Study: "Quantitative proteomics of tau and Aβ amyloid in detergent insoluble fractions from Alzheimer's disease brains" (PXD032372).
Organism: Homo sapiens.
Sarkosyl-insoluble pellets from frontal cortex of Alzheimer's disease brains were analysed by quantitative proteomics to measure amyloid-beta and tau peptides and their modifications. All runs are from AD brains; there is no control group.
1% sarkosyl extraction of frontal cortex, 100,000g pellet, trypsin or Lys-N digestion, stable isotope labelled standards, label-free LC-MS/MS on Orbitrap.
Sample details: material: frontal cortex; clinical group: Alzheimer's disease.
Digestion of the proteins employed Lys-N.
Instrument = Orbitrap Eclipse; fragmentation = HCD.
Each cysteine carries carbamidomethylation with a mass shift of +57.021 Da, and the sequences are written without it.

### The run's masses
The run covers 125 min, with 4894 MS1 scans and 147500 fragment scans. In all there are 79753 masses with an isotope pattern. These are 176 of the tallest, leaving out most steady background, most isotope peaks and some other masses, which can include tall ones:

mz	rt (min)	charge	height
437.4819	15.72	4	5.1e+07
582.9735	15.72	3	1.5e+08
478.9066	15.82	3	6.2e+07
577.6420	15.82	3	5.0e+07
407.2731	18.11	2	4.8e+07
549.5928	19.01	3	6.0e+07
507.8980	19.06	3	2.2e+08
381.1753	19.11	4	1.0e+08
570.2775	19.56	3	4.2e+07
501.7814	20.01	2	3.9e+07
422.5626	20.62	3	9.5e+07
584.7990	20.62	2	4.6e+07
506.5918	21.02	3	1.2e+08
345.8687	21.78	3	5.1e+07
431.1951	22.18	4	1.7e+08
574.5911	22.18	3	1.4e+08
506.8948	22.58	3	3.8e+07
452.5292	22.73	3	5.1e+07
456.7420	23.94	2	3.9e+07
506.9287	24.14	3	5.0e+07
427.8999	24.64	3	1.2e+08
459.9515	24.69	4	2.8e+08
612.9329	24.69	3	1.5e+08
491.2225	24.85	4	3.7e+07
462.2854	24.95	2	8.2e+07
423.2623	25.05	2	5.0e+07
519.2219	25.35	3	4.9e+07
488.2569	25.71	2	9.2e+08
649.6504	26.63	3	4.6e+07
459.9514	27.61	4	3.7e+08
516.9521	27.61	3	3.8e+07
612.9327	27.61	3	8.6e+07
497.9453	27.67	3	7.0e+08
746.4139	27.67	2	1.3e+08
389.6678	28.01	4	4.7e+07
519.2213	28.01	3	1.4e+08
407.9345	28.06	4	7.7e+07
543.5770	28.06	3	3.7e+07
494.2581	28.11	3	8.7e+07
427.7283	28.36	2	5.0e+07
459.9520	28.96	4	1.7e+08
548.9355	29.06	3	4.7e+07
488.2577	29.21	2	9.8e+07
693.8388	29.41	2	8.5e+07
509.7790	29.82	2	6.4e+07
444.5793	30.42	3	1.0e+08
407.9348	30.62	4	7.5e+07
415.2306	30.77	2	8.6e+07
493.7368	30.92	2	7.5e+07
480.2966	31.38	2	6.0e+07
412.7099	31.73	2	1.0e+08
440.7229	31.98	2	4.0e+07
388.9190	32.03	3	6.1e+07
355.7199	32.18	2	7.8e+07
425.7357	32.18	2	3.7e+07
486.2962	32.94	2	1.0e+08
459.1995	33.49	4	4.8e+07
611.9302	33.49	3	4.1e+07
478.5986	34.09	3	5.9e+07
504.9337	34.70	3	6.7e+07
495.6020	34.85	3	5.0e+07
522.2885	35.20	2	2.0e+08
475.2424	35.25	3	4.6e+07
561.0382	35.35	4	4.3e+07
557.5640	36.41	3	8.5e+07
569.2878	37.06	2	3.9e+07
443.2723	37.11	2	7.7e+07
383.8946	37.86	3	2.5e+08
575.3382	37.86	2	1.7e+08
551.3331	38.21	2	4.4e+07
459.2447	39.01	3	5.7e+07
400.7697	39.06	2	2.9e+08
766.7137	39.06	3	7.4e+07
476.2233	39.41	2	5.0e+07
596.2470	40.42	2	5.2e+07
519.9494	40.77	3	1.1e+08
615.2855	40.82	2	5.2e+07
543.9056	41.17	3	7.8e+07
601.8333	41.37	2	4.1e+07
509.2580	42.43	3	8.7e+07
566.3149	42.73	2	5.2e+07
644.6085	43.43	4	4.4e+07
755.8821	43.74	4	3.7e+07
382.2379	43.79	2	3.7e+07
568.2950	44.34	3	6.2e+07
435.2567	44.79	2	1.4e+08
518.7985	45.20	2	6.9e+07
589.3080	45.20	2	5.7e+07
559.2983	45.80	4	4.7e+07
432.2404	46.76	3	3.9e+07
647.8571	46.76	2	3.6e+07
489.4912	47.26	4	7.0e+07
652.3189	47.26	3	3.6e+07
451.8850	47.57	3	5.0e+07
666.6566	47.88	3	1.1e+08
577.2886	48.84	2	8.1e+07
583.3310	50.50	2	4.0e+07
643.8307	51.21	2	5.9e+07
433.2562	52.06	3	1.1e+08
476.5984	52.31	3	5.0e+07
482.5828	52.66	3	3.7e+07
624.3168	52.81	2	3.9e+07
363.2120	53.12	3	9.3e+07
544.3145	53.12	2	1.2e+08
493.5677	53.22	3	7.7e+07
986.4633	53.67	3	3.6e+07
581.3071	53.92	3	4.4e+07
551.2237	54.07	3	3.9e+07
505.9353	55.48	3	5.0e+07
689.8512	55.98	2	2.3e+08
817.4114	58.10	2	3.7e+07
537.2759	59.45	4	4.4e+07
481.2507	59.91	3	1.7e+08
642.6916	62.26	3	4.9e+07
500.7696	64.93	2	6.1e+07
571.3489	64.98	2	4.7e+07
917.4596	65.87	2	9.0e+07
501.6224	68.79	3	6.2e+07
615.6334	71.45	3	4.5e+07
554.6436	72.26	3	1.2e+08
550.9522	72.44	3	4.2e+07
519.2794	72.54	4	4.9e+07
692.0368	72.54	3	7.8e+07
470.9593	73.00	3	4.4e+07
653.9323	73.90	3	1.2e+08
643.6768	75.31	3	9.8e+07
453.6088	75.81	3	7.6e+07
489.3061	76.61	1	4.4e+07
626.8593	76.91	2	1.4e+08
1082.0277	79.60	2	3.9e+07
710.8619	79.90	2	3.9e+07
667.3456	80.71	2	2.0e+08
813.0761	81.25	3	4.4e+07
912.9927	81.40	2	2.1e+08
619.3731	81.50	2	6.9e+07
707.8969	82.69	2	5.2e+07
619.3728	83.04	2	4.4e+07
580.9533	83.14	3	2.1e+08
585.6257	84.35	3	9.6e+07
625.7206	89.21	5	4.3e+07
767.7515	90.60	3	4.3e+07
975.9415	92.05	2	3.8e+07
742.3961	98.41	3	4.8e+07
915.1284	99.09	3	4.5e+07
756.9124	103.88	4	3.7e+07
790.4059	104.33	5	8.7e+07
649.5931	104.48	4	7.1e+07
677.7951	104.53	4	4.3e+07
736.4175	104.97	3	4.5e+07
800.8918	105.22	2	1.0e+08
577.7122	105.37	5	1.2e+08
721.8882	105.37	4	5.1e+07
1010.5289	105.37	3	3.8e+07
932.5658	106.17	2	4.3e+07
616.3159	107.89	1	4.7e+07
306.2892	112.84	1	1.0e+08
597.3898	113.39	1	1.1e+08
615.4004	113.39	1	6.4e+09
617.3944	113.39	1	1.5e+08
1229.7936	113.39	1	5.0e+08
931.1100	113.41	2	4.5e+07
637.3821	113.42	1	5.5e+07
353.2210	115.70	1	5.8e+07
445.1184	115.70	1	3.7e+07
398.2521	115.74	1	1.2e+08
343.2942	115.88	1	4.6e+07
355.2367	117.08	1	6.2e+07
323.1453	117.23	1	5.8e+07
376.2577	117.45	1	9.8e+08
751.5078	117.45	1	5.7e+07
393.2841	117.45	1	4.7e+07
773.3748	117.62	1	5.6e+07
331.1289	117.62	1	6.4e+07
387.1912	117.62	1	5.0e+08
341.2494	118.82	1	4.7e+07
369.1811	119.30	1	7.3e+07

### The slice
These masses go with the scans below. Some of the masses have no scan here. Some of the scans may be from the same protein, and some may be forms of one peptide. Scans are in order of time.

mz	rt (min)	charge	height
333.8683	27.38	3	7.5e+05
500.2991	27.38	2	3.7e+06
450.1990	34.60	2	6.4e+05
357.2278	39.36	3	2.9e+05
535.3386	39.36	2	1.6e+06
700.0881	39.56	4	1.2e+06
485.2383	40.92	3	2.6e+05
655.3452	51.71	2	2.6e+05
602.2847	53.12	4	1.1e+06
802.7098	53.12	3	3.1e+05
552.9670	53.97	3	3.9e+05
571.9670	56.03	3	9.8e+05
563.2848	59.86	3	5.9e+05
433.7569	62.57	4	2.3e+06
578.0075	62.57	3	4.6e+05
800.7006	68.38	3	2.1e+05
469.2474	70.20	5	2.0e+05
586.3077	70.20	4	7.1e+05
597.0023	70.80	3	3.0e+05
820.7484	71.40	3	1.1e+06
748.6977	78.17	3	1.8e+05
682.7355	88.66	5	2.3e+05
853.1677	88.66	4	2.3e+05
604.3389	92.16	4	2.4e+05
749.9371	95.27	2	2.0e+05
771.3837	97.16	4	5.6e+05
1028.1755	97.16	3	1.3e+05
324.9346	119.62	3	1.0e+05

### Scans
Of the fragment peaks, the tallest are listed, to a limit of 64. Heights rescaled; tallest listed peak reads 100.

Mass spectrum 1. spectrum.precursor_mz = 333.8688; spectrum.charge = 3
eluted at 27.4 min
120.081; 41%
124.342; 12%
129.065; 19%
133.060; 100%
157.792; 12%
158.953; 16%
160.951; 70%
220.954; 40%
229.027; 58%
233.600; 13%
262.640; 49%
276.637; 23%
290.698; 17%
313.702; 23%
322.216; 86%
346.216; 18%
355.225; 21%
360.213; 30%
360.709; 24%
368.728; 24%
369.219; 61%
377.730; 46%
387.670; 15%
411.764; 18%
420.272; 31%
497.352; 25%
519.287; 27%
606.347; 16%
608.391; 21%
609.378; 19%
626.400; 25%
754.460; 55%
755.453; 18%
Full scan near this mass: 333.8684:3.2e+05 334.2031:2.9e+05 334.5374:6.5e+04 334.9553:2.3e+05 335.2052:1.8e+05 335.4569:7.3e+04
Match: KRVIEQLGG
How sure: 98%
Lower-ranked matches: -
Protein: V-type proton ATPase subunit H (ATP6V1H, Q9UI12)
Matched peaks: y2 at 133.060 | b4 at 497.352 | b5 at 626.400 | b5++ at 313.702 | b6 at 754.460 | b6++ at 377.730 | b5-H2O at 608.391 | b5-NH3 at 609.378 | b6-H2O++ at 368.728 | b6-NH3++ at 369.219

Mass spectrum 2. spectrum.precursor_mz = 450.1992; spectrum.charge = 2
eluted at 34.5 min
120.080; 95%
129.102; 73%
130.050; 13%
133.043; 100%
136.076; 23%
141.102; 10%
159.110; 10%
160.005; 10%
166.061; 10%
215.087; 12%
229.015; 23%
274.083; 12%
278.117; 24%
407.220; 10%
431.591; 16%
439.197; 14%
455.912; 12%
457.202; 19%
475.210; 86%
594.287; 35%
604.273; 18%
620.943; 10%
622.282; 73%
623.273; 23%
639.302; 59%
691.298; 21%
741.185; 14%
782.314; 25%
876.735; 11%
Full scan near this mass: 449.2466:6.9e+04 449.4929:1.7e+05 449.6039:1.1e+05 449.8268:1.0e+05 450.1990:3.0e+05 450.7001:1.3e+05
Match: KGSSDFCV
How sure: 85%
Lower-ranked matches: -
Protein: Adenosylhomocysteinase 3 (AHCYL2, Q96HN2)
Matched peaks: y2 at 278.117 | b5 at 475.210 | b6 at 622.282 | b7 at 782.314 | b5-H2O at 457.202 | b6-H2O at 604.273 | a6 at 594.287 | imm. F at 120.080 | imm. C(cam) at 133.043

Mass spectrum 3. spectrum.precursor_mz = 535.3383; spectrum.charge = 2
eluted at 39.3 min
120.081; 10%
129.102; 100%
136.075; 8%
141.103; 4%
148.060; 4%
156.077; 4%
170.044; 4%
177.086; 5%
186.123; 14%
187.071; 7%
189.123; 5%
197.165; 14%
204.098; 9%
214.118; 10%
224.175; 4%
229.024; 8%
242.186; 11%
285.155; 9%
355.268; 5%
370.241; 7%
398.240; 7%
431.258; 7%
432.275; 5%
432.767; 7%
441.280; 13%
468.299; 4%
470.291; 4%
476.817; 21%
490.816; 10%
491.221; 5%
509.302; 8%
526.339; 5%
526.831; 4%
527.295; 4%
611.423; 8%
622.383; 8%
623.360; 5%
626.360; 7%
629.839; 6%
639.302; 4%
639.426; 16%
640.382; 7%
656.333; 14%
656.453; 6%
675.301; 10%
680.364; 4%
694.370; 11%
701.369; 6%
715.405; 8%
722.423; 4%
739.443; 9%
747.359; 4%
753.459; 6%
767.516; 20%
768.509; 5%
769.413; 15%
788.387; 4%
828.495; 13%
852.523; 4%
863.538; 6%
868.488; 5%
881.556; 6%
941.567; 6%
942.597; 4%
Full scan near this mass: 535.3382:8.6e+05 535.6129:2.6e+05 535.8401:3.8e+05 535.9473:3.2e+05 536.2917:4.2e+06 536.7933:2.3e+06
Match: KLLGNIKNVA
How sure: 99%
Lower-ranked matches: -
Protein: Peptidyl-prolyl cis-trans isomerase FKBP3 (FKBP3, Q00688)
Matched peaks: y2 at 189.123 | y4 at 431.258 | y7 at 715.405 | y8 at 828.495 | y9 at 941.567 | b2 at 242.186 | b3 at 355.268 | b5 at 526.339 | b6 at 639.426 | b7 at 767.516 | b8 at 881.556 | b8++ at 441.280 | b9++ at 490.816 | y3-H2O at 285.155 | b2-H2O at 224.175 | b5-NH3 at 509.302 | b6-NH3 at 622.383 | b8-H2O at 863.538 | b8-H2O++ at 432.275 | b8-NH3++ at 432.767 | a6 at 611.423 | precursor-NH3++ at 526.831 | LLGN internal at 398.240

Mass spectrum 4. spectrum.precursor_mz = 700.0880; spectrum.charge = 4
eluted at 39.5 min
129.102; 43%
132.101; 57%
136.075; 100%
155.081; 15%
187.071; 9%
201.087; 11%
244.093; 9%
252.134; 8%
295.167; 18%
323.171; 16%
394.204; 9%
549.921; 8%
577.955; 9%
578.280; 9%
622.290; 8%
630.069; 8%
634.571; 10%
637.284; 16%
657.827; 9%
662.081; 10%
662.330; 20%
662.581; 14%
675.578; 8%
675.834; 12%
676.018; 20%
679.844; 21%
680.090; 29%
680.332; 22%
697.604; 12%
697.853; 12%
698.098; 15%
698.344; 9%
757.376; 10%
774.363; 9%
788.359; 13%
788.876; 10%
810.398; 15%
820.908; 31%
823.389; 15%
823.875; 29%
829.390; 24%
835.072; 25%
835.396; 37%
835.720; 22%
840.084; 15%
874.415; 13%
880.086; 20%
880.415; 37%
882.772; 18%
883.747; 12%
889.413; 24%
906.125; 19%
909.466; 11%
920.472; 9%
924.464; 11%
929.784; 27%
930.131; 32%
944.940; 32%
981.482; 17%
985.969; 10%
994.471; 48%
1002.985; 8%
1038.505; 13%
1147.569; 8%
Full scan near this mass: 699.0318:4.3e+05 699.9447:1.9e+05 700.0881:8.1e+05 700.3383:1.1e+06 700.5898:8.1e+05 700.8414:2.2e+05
Match: no peptide assigned

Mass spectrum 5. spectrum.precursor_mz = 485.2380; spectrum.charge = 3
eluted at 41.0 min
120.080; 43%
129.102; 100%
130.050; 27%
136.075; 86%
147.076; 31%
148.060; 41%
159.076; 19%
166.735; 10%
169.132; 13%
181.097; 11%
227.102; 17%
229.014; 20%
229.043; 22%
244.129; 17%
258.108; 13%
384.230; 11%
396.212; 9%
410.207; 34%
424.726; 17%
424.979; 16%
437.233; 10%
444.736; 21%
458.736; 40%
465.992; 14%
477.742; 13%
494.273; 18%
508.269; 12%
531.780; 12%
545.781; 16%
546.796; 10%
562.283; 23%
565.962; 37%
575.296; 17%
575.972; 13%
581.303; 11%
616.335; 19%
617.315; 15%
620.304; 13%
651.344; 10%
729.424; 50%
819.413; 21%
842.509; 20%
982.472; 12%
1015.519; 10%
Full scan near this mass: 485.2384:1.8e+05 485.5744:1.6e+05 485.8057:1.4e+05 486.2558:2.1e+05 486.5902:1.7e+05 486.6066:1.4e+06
Match: KGRASDGFPVYQE
How sure: 90%
Lower-ranked matches: -
Protein: Ankyrin repeat and MYND domain-containing protein 2 (ANKMY2, Q8IV38)
Matched peaks: y1 at 148.060 | b8 at 819.413 | b8++ at 410.207 | b9++ at 458.736 | b10 at 1015.519 | b10++ at 508.269 | y1-H2O at 130.050 | y2-H2O at 258.108 | imm. F at 120.080 | imm. Y at 136.075

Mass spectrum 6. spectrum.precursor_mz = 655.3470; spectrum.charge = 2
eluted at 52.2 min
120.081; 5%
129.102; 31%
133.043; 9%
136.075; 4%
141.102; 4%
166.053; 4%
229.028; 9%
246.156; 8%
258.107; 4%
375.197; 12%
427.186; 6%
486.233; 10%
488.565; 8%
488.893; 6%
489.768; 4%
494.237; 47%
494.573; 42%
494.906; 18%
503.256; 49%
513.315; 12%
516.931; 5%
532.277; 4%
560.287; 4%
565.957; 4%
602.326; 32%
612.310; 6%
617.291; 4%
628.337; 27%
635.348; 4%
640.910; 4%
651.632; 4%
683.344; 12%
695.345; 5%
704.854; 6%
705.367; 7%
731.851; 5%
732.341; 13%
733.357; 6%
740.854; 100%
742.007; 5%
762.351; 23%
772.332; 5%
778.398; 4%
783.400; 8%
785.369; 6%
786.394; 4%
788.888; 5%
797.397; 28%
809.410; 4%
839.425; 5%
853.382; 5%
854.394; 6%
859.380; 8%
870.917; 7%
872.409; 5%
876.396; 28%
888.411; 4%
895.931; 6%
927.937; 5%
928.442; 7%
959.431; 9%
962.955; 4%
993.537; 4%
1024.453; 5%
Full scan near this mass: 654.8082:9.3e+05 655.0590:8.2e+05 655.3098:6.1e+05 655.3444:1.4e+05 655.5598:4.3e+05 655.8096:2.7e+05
Match: unassigned
Seems to contain ions of: KRIDDGHRLCNDLM[Oxidation]NCVQERA (4+, m/z 654.81): y2 at 246.156 | y3 at 375.197 | y4 at 503.256 | b4 at 513.315 | y5 at 602.326 | b5 at 628.337 | y6 at 762.351 | y7 at 876.396

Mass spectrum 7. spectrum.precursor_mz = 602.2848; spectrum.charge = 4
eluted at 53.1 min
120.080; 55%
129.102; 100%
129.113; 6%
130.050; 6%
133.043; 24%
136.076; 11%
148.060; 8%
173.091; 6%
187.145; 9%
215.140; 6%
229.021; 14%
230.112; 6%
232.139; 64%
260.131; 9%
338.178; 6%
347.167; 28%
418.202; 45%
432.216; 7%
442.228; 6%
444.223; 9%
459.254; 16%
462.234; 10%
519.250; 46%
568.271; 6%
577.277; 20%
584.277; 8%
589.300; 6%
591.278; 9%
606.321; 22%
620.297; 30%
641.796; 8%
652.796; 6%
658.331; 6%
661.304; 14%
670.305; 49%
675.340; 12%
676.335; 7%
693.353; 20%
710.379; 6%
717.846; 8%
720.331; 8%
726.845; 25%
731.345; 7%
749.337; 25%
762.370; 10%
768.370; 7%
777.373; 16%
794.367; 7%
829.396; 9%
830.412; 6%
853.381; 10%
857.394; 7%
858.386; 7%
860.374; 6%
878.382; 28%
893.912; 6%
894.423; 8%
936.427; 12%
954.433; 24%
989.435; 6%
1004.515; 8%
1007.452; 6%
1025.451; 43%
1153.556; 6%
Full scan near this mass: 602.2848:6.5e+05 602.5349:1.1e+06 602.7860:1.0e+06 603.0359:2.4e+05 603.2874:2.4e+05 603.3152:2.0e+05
Match: KTTQFSCTLGEKFEETTADGR
How sure: 99%
Lower-ranked matches: -
Protein: Fatty acid-binding protein 5 (FABP5, Q01469)
Matched peaks: y2 at 232.139 | y3 at 347.167 | y4 at 418.202 | y5 at 519.250 | y5++ at 260.131 | y6 at 620.297 | y7 at 749.337 | y8 at 878.382 | y9 at 1025.451 | y10 at 1153.556 | y10++ at 577.277 | y11++ at 641.796 | y12++ at 670.305 | y13++ at 726.845 | y14++ at 777.373 | y15++ at 857.394 | b4 at 459.254 | b5 at 606.321 | b6 at 693.353 | b7 at 853.381 | b8 at 954.433 | b14++ at 829.396 | b15++ at 893.912 | y8-H2O at 860.374 | y10-H2O++ at 568.271 | y12-H2O++ at 661.304 | y13-H2O++ at 717.846 | y14-H2O++ at 768.370 | b4-NH3 at 442.228 | b5-NH3 at 589.300 | b6-H2O at 675.340 | b6-NH3 at 676.335 | b6-H2O++ at 338.178 | b8-H2O at 936.427 | TA internal at 173.091 | TL-CO internal at 187.145 | TL internal at 215.140 | TQ internal at 230.112 | GEKF internal at 462.234 | imm. F at 120.080 | imm. R at 129.113 | imm. C(cam) at 133.043

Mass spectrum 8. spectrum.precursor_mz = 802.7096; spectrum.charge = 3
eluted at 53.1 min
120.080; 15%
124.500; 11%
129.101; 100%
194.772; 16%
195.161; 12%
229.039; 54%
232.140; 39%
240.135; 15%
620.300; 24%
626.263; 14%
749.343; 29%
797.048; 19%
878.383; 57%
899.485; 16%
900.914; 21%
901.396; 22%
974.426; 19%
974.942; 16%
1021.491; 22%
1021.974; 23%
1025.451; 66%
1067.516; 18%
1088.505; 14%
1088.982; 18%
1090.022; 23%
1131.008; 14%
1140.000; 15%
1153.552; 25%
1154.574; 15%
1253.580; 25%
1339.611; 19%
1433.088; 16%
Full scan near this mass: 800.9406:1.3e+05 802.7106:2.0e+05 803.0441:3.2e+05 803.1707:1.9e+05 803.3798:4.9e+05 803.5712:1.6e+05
The same neutral mass as scan 7, at another charge and at about the same time. Recurring here: that scan's y2, y6, y7, y8, y9 and y10.
Match: KTTQFSCTLGEKFEETTADGR
How sure: 99%
Lower-ranked matches: -
Protein: Fatty acid-binding protein 5 (FABP5, Q01469)
Matched peaks: y2 at 232.140 | y6 at 620.300 | y7 at 749.343 | y8 at 878.383 | y9 at 1025.451 | y10 at 1153.552 | y12 at 1339.611 | y16++ at 900.914 | b9 at 1067.516 | b11 at 1253.580 | y20-NH3++ at 1131.008 | b18-NH3++ at 1021.974 | imm. F at 120.080

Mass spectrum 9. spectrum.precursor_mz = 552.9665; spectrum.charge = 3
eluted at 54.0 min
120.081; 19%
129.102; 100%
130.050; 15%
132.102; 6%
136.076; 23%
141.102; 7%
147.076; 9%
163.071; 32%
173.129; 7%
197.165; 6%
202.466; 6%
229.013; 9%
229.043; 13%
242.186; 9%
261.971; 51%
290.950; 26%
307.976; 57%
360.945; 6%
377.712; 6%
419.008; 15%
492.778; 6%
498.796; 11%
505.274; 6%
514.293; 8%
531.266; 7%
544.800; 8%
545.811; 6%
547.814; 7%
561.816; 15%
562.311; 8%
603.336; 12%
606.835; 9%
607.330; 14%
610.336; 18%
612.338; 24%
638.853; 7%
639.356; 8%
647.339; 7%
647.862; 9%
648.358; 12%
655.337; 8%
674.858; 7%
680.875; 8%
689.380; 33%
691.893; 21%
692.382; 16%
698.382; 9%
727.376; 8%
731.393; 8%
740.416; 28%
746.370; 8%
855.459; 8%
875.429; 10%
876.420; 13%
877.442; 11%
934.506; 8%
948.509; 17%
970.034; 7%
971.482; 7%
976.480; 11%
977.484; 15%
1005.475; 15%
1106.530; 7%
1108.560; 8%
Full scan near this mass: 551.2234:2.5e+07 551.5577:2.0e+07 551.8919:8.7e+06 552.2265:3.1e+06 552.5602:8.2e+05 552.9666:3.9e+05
Match: KLQDRGPDVLTATVSG
How sure: 90%
Lower-ranked matches: -
Protein: Inter-alpha-trypsin inhibitor heavy chain H4 (ITIH4, Q14624)
Matched peaks: y2 at 163.071 | y7 at 648.358 | b2 at 242.186 | b6 at 698.382 | b9++ at 505.274 | b10++ at 561.816 | b11++ at 612.338 | b12++ at 647.862 | b11-H2O++ at 603.336 | b12-H2O++ at 638.853 | b12-NH3++ at 639.356 | b13-H2O++ at 689.380

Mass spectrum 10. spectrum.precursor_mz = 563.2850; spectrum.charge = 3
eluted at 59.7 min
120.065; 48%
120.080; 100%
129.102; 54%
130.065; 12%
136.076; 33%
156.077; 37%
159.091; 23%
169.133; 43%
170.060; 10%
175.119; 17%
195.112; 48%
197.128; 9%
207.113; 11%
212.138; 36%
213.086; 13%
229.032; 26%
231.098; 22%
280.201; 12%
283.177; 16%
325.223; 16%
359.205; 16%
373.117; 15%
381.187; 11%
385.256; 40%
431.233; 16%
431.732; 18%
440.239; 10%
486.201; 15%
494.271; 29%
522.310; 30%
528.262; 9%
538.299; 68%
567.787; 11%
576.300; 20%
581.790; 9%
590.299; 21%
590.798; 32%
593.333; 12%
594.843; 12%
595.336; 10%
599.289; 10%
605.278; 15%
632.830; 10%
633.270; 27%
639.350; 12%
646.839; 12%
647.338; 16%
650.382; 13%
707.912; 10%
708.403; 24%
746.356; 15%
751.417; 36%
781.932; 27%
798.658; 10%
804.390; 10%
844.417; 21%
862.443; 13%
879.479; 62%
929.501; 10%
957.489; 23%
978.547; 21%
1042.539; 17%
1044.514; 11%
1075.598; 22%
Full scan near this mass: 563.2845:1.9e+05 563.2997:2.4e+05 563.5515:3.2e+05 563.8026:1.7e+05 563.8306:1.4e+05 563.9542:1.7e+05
Match: KDHLVTAYNHLFET
How sure: 99%
Lower-ranked matches: -
Protein: Peptidyl-prolyl cis-trans isomerase FKBP3 (FKBP3, Q00688)
Matched peaks: y1 at 120.065 | b3 at 381.187 | b4 at 494.271 | b5 at 593.333 | b9 at 1042.539 | b10++ at 590.299 | b11++ at 646.839 | y2-H2O at 231.098 | b10-NH3++ at 581.790 | imm. F at 120.080 | imm. Y at 136.076 | b11++ isotope at 647.338

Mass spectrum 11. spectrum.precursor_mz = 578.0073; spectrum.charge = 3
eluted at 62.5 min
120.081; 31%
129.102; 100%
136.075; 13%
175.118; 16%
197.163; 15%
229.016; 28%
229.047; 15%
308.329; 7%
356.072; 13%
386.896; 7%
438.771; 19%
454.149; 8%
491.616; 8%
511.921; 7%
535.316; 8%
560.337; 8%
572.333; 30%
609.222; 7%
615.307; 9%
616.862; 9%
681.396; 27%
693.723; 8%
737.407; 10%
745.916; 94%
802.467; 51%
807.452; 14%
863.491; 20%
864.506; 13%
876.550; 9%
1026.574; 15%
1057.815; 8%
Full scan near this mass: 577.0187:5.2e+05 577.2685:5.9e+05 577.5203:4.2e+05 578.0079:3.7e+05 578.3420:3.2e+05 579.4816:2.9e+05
Match: KIEEIKDFLLTARR
How sure: 90%
Lower-ranked matches: -
Protein: Large ribosomal subunit protein eL38 (RPL38, P63173)
Matched peaks: y1 at 175.118 | y7 at 876.550 | y7++ at 438.771 | y9++ at 560.337 | y11++ at 681.396 | y12++ at 745.916 | y13++ at 802.467 | y12-NH3++ at 737.407 | precursor-NH3+++ at 572.333 | imm. F at 120.081

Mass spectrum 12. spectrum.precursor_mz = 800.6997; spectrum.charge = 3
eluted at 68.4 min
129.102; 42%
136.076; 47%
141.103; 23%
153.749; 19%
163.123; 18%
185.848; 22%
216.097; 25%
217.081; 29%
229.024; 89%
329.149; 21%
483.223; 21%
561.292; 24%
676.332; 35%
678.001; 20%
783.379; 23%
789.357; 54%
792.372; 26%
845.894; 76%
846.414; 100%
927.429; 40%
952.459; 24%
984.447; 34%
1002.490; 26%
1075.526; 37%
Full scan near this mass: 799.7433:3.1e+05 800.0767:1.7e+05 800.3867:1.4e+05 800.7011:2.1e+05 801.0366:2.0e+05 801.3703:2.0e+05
Match: KSTQAGDDLMRCVDLYNQAQS
How sure: 60%
Lower-ranked matches: -
Protein: Growth arrest-specific protein 7 (GAS7, O60861), if the peptide is right
Matched peaks: b14++ at 789.357 | b15++ at 845.894 | b16++ at 927.429 | b17++ at 984.447 | y2-H2O at 216.097 | y2-NH3 at 217.081 | imm. Y at 136.076

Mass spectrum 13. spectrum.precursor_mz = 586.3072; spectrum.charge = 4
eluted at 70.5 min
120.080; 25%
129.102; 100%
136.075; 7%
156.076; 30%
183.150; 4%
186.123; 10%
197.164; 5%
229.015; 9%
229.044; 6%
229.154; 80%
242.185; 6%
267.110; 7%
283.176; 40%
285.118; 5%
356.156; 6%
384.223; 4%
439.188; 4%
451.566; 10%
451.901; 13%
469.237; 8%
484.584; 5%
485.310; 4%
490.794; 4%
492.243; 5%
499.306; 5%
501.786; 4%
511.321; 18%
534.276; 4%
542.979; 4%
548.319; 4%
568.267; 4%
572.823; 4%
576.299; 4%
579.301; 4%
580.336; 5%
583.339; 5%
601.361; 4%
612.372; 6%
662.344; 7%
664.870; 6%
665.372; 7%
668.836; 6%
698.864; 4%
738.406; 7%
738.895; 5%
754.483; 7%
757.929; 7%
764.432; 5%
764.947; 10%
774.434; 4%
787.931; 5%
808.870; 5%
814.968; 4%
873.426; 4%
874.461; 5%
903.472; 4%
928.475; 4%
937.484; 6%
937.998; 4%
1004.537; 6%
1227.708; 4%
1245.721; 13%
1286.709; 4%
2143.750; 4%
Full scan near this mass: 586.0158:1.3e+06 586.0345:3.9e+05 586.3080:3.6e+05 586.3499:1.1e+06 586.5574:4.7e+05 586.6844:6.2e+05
Match: KKDIIKFLQEHGSDSFLAEH
How sure: 90%
Lower-ranked matches: -
Protein: Peptidyl-prolyl cis-trans isomerase FKBP3 (FKBP3, Q00688)
Matched peaks: y1 at 156.076 | y2 at 285.118 | y3 at 356.156 | y4 at 469.237 | y14++ at 808.870 | b2++ at 129.102 | b4 at 485.310 | b15+++ at 576.299 | b16++ at 937.484 | y2-H2O at 267.110 | b16-H2O++ at 928.475 | imm. F at 120.080
Likely interfering peptide: KLTIQGLKDFTPGKPL (3+, m/z 586.02): y2 at 229.154 | b2 at 242.185 | y5 at 511.321 | y6 at 612.372 | b7 at 754.483 | y8 at 874.461 | b11 at 1245.721

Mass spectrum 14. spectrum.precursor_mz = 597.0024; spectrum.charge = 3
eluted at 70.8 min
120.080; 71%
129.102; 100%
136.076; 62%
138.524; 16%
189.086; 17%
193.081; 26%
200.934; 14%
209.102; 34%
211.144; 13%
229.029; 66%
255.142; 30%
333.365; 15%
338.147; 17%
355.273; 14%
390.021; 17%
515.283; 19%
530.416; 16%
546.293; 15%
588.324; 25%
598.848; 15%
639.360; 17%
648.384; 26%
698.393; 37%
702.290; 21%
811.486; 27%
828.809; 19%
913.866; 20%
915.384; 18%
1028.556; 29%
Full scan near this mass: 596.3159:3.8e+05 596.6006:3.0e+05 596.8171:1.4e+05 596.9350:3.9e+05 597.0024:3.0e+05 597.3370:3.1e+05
Match: KIIVDELKQEVISTSS
How sure: 90%
Lower-ranked matches: -
Protein: Small ribosomal subunit protein RACK1 (RACK1, P63244)
Matched peaks: y2 at 193.081 | y10++ at 546.293 | b3 at 355.273 | b7 at 811.486 | b10++ at 598.848 | b11++ at 648.384

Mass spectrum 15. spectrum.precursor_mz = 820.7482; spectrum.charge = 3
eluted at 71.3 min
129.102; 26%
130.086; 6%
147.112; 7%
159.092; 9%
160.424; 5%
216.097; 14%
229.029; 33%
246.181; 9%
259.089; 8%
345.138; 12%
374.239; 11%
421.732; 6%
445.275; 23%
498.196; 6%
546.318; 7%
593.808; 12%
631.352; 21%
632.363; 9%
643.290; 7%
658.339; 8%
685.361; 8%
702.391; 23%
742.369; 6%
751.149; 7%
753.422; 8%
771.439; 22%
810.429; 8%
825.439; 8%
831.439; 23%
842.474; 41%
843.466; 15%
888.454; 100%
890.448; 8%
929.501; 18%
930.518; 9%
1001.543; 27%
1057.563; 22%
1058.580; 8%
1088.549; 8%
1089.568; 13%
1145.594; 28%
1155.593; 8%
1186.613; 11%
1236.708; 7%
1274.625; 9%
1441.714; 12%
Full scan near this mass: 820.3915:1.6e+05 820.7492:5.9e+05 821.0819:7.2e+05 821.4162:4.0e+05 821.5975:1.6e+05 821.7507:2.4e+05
Match: KLSQNSLASQEEGSLGEAWAQVK
How sure: 99%
Lower-ranked matches: -
Protein: Growth arrest-specific protein 7 (GAS7, O60861)
Matched peaks: y1 at 147.112 | y2 at 246.181 | y3 at 374.239 | y4 at 445.275 | y5 at 631.352 | y6 at 702.391 | y7 at 831.439 | y8 at 888.454 | y9 at 1001.543 | y11 at 1145.594 | y12 at 1274.625 | b6 at 658.339 | b7 at 771.439 | b8 at 842.474 | b8++ at 421.732 | b9 at 929.501 | b10 at 1057.563 | b11 at 1186.613 | b11++ at 593.808 | y1-H2O at 129.102 | y1-NH3 at 130.086 | y6-NH3 at 685.361 | b7-H2O at 753.422 | b8-NH3 at 825.439 | b14-H2O at 1441.714 | SQ internal at 216.097 | SQE internal at 345.138 | imm. W at 159.092

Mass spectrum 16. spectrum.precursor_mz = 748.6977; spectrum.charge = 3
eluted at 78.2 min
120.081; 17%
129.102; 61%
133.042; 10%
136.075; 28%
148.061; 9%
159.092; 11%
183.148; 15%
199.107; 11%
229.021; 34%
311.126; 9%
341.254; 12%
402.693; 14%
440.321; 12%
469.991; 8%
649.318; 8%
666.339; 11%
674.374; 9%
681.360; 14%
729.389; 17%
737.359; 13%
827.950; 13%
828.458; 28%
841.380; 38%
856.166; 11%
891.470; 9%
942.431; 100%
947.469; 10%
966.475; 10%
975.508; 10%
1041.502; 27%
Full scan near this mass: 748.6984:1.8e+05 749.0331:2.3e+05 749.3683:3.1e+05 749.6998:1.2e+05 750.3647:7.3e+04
Match: KLVVECVM[Oxidation]NNVTCTRIYE
How sure: 99%
Lower-ranked matches: -
Protein: Fatty acid-binding protein 5 (FABP5, Q01469)
Matched peaks: y1 at 148.061 | y2 at 311.126 | y5 at 681.360 | y6 at 841.380 | y7 at 942.431 | y8 at 1041.502 | b3 at 341.254 | b4 at 440.321 | b6 at 729.389 | b7 at 828.458 | b8 at 975.508 | imm. C(cam) at 133.042 | imm. Y at 136.075

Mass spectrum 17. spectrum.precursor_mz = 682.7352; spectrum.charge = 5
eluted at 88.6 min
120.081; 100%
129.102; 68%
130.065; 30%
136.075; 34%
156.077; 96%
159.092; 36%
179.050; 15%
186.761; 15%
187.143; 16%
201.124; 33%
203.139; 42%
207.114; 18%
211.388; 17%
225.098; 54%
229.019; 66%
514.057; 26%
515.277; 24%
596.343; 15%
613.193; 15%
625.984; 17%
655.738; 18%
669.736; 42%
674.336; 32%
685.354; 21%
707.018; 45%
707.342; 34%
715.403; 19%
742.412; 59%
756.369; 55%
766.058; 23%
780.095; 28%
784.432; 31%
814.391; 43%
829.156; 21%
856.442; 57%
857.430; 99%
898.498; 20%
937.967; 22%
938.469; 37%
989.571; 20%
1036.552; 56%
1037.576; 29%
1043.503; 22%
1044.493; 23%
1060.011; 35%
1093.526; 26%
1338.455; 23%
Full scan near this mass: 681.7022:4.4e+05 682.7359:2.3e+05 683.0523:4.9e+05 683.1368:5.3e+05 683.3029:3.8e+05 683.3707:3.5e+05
Match: KLGESVQDLSSFDEYSSELKSGRLEWSPVH
How sure: 60%
Lower-ranked matches: -
Protein: V-type proton ATPase subunit H (ATP6V1H, Q9UI12), if the peptide is right
Matched peaks: y1 at 156.077 | y15++ at 856.442 | y16++ at 937.967 | y18++ at 1060.011 | y18+++ at 707.018 | b5 at 515.277 | b7 at 742.412 | b8 at 857.430 | b6-H2O at 596.343 | imm. F at 120.081 | imm. Y at 136.075 | imm. W at 159.092 | y16++ isotope at 938.469

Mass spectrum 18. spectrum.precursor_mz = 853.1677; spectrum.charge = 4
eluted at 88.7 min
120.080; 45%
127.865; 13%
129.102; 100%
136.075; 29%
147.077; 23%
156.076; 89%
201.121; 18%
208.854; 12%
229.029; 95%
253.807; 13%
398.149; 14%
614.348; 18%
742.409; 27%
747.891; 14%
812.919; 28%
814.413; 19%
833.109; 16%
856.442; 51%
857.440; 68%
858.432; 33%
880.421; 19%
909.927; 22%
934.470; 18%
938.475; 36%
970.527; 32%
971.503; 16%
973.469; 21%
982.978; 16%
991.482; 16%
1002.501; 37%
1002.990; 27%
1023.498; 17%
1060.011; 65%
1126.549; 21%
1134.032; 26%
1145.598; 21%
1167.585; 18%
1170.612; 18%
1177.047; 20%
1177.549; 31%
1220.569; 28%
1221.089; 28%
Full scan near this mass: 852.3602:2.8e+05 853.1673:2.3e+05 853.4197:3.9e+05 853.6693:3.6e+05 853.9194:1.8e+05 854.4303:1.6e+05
Match: KLGESVQDLSSFDEYSSELKSGRLEWSPVH
How sure: 90%
Lower-ranked matches: -
Protein: V-type proton ATPase subunit H (ATP6V1H, Q9UI12)
Matched peaks: y1 at 156.076 | y10 at 1167.585 | y14++ at 812.919 | y15++ at 856.442 | y17++ at 1002.501 | y18++ at 1060.011 | y20++ at 1177.047 | y21++ at 1220.569 | b6 at 614.348 | b7 at 742.409 | b8 at 857.440 | b9 at 970.527 | LS internal at 201.121 | imm. F at 120.080 | imm. Y at 136.075 | y20++ isotope at 1177.549

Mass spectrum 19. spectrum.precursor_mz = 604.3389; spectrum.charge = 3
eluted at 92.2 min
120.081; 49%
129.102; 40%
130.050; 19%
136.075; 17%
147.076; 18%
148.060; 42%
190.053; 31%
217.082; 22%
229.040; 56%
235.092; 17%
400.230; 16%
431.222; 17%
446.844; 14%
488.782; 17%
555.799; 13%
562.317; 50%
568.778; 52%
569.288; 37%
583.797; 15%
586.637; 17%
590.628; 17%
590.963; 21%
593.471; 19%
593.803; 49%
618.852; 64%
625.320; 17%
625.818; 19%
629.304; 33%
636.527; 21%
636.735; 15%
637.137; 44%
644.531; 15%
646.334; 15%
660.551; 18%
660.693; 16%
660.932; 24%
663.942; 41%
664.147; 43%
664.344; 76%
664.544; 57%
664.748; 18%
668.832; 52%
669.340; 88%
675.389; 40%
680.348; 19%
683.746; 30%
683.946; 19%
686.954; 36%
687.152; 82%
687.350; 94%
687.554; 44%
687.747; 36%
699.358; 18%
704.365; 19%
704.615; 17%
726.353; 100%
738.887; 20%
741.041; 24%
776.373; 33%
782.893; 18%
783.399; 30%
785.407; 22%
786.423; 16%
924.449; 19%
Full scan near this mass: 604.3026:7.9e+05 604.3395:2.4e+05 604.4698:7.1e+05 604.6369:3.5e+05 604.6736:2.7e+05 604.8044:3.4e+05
Match: KPSREAPLPFILLGGSE
How sure: 90%
Lower-ranked matches: -
Protein: Rap guanine nucleotide exchange factor 2 (RAPGEF2, Q9Y4G8)
Matched peaks: y1 at 148.060 | y2 at 235.092 | b9++ at 488.782 | b10++ at 562.317 | b11++ at 618.852 | y1-H2O at 130.050 | y2-H2O at 217.082 | imm. F at 120.081

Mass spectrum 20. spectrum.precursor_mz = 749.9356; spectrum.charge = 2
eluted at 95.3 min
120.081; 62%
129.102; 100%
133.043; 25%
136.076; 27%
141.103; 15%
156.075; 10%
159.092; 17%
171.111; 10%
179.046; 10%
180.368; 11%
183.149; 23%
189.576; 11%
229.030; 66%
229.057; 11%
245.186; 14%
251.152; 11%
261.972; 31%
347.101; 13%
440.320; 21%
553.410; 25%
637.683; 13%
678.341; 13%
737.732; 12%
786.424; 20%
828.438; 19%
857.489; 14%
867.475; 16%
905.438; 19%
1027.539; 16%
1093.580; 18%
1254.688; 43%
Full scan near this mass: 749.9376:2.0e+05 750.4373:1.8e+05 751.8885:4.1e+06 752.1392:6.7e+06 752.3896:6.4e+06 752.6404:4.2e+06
Match: KVLVIGAGGLGCELL
How sure: 60%
Lower-ranked matches: -
Protein: NEDD8-activating enzyme E1 catalytic subunit (UBA3, Q8TBC4), if the peptide is right
Matched peaks: y2 at 245.186 | b4 at 440.320 | b5 at 553.410 | b13 at 1254.688 | imm. C(cam) at 133.043

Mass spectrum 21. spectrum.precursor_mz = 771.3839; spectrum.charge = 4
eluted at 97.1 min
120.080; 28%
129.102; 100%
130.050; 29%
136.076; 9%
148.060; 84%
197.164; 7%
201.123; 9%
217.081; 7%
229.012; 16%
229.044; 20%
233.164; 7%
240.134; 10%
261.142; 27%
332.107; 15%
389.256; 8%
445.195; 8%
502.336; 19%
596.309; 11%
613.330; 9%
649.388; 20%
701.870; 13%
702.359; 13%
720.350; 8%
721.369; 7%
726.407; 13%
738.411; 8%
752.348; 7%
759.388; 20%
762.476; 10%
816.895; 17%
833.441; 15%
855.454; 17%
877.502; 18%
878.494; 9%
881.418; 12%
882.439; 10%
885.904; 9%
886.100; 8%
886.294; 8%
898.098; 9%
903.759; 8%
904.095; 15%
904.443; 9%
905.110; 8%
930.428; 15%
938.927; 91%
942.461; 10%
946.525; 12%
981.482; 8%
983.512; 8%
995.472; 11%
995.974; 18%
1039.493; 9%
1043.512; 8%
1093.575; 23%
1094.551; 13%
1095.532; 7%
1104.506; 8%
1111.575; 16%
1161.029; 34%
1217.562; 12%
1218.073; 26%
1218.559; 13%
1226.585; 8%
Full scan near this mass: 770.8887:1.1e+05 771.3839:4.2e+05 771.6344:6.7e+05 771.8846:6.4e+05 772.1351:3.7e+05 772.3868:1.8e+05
Match: KQLENLEQQKYDDEDISEDIKFLLE
How sure: 99%
Lower-ranked matches: -
Protein: V-type proton ATPase subunit H (ATP6V1H, Q9UI12)
Matched peaks: y1 at 148.060 | y2 at 261.142 | y5 at 649.388 | y6 at 762.476 | y7 at 877.502 | y9 at 1093.575 | b5 at 613.330 | b6 at 726.407 | b7 at 855.454 | b8 at 983.512 | b9 at 1111.575 | b11++ at 701.870 | b12++ at 759.388 | b13++ at 816.895 | b14++ at 881.418 | b15++ at 938.927 | b16++ at 995.472 | b19++ at 1161.029 | b20++ at 1217.562 | b22+++ at 903.759 | y1-H2O at 130.050 | y20-H2O++ at 1226.585 | b2-NH3 at 240.134 | b2-H2O++ at 120.080 | b5-NH3 at 596.309 | b9-NH3 at 1094.551 | b15-NH3++ at 930.428 | IS internal at 201.123 | SE internal at 217.081 | SED internal at 332.107 | IKF internal at 389.256 | EDIS internal at 445.195 | IKFL internal at 502.336 | imm. Y at 136.076 | b22+++ isotope at 904.095 | b16++ isotope at 995.974 | b20++ isotope at 1218.073

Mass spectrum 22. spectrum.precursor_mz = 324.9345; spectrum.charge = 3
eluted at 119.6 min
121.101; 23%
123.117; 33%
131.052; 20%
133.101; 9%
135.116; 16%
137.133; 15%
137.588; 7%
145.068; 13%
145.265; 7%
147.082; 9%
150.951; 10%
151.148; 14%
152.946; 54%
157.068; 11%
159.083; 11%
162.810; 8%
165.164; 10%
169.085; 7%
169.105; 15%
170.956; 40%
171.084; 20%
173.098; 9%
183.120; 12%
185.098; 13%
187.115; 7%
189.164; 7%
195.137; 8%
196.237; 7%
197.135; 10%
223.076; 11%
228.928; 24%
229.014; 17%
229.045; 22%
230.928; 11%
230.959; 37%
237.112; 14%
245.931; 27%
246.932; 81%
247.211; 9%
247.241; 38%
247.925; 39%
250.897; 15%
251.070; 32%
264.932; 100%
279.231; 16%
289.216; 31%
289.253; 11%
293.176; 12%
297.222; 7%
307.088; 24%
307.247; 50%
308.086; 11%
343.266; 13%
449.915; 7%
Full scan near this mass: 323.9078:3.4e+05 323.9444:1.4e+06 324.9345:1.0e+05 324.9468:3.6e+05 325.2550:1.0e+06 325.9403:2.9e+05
Match: no reliable match

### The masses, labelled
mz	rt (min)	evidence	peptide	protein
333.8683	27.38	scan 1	KRVIEQLGG	ATP6V1H
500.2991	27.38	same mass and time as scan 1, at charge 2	KRVIEQLGG	ATP6V1H
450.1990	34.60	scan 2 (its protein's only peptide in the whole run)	KGSSDFCV	AHCYL2 (rests on one peptide)
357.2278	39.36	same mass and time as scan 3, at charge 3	KLLGNIKNVA	FKBP3
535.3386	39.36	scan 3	KLLGNIKNVA	FKBP3
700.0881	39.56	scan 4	unassigned	-
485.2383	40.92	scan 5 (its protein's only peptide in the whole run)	KGRASDGFPVYQE	ANKMY2 (rests on one peptide)
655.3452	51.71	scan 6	unassigned	-
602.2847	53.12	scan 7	KTTQFSCTLGEKFEETTADGR	FABP5
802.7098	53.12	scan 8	KTTQFSCTLGEKFEETTADGR	FABP5
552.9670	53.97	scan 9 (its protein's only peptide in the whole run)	KLQDRGPDVLTATVSG	ITIH4 (rests on one peptide)
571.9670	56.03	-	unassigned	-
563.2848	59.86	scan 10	KDHLVTAYNHLFET	FKBP3
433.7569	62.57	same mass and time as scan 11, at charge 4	KIEEIKDFLLTARR	RPL38
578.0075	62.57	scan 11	KIEEIKDFLLTARR	RPL38
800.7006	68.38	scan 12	KSTQAGDDLMRCVDLYNQAQS (uncertain)	GAS7, if the peptide is right
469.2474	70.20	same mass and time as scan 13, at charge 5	KKDIIKFLQEHGSDSFLAEH	FKBP3
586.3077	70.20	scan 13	KKDIIKFLQEHGSDSFLAEH	FKBP3
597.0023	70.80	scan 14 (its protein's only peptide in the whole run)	KIIVDELKQEVISTSS	RACK1 (rests on one peptide)
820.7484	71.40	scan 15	KLSQNSLASQEEGSLGEAWAQVK	GAS7
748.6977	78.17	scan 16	KLVVECVM[Oxidation]NNVTCTRIYE	FABP5
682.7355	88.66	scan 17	KLGESVQDLSSFDEYSSELKSGRLEWSPVH (uncertain)	ATP6V1H, if the peptide is right
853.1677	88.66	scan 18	KLGESVQDLSSFDEYSSELKSGRLEWSPVH	ATP6V1H
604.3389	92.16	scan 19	KPSREAPLPFILLGGSE	RAPGEF2
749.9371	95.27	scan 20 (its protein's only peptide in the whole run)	KVLVIGAGGLGCELL (uncertain)	UBA3, if the peptide is right (rests on one peptide)
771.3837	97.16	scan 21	KQLENLEQQKYDDEDISEDIKFLLE	ATP6V1H
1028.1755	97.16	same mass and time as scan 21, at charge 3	KQLENLEQQKYDDEDISEDIKFLLE	ATP6V1H
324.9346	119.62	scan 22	unassigned	-

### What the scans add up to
- Scans 1, 18 and 21: 3 peptides of V-type proton ATPase subunit H (ATP6V1H, Q9UI12). These scans cover residues 316-370 and 425-433 of its 483 residues. Scan 17 may belong here too.
- Scans 3, 10 and 13: 3 peptides of Peptidyl-prolyl cis-trans isomerase FKBP3 (FKBP3, Q00688). These scans cover residues 22-51 and 56-69 of its 224 residues.
- Scans 7, 8 and 16: 2 peptides of Fatty acid-binding protein 5 (FABP5, Q01469). These scans cover residues 61-81 and 115-132 of its 135 residues.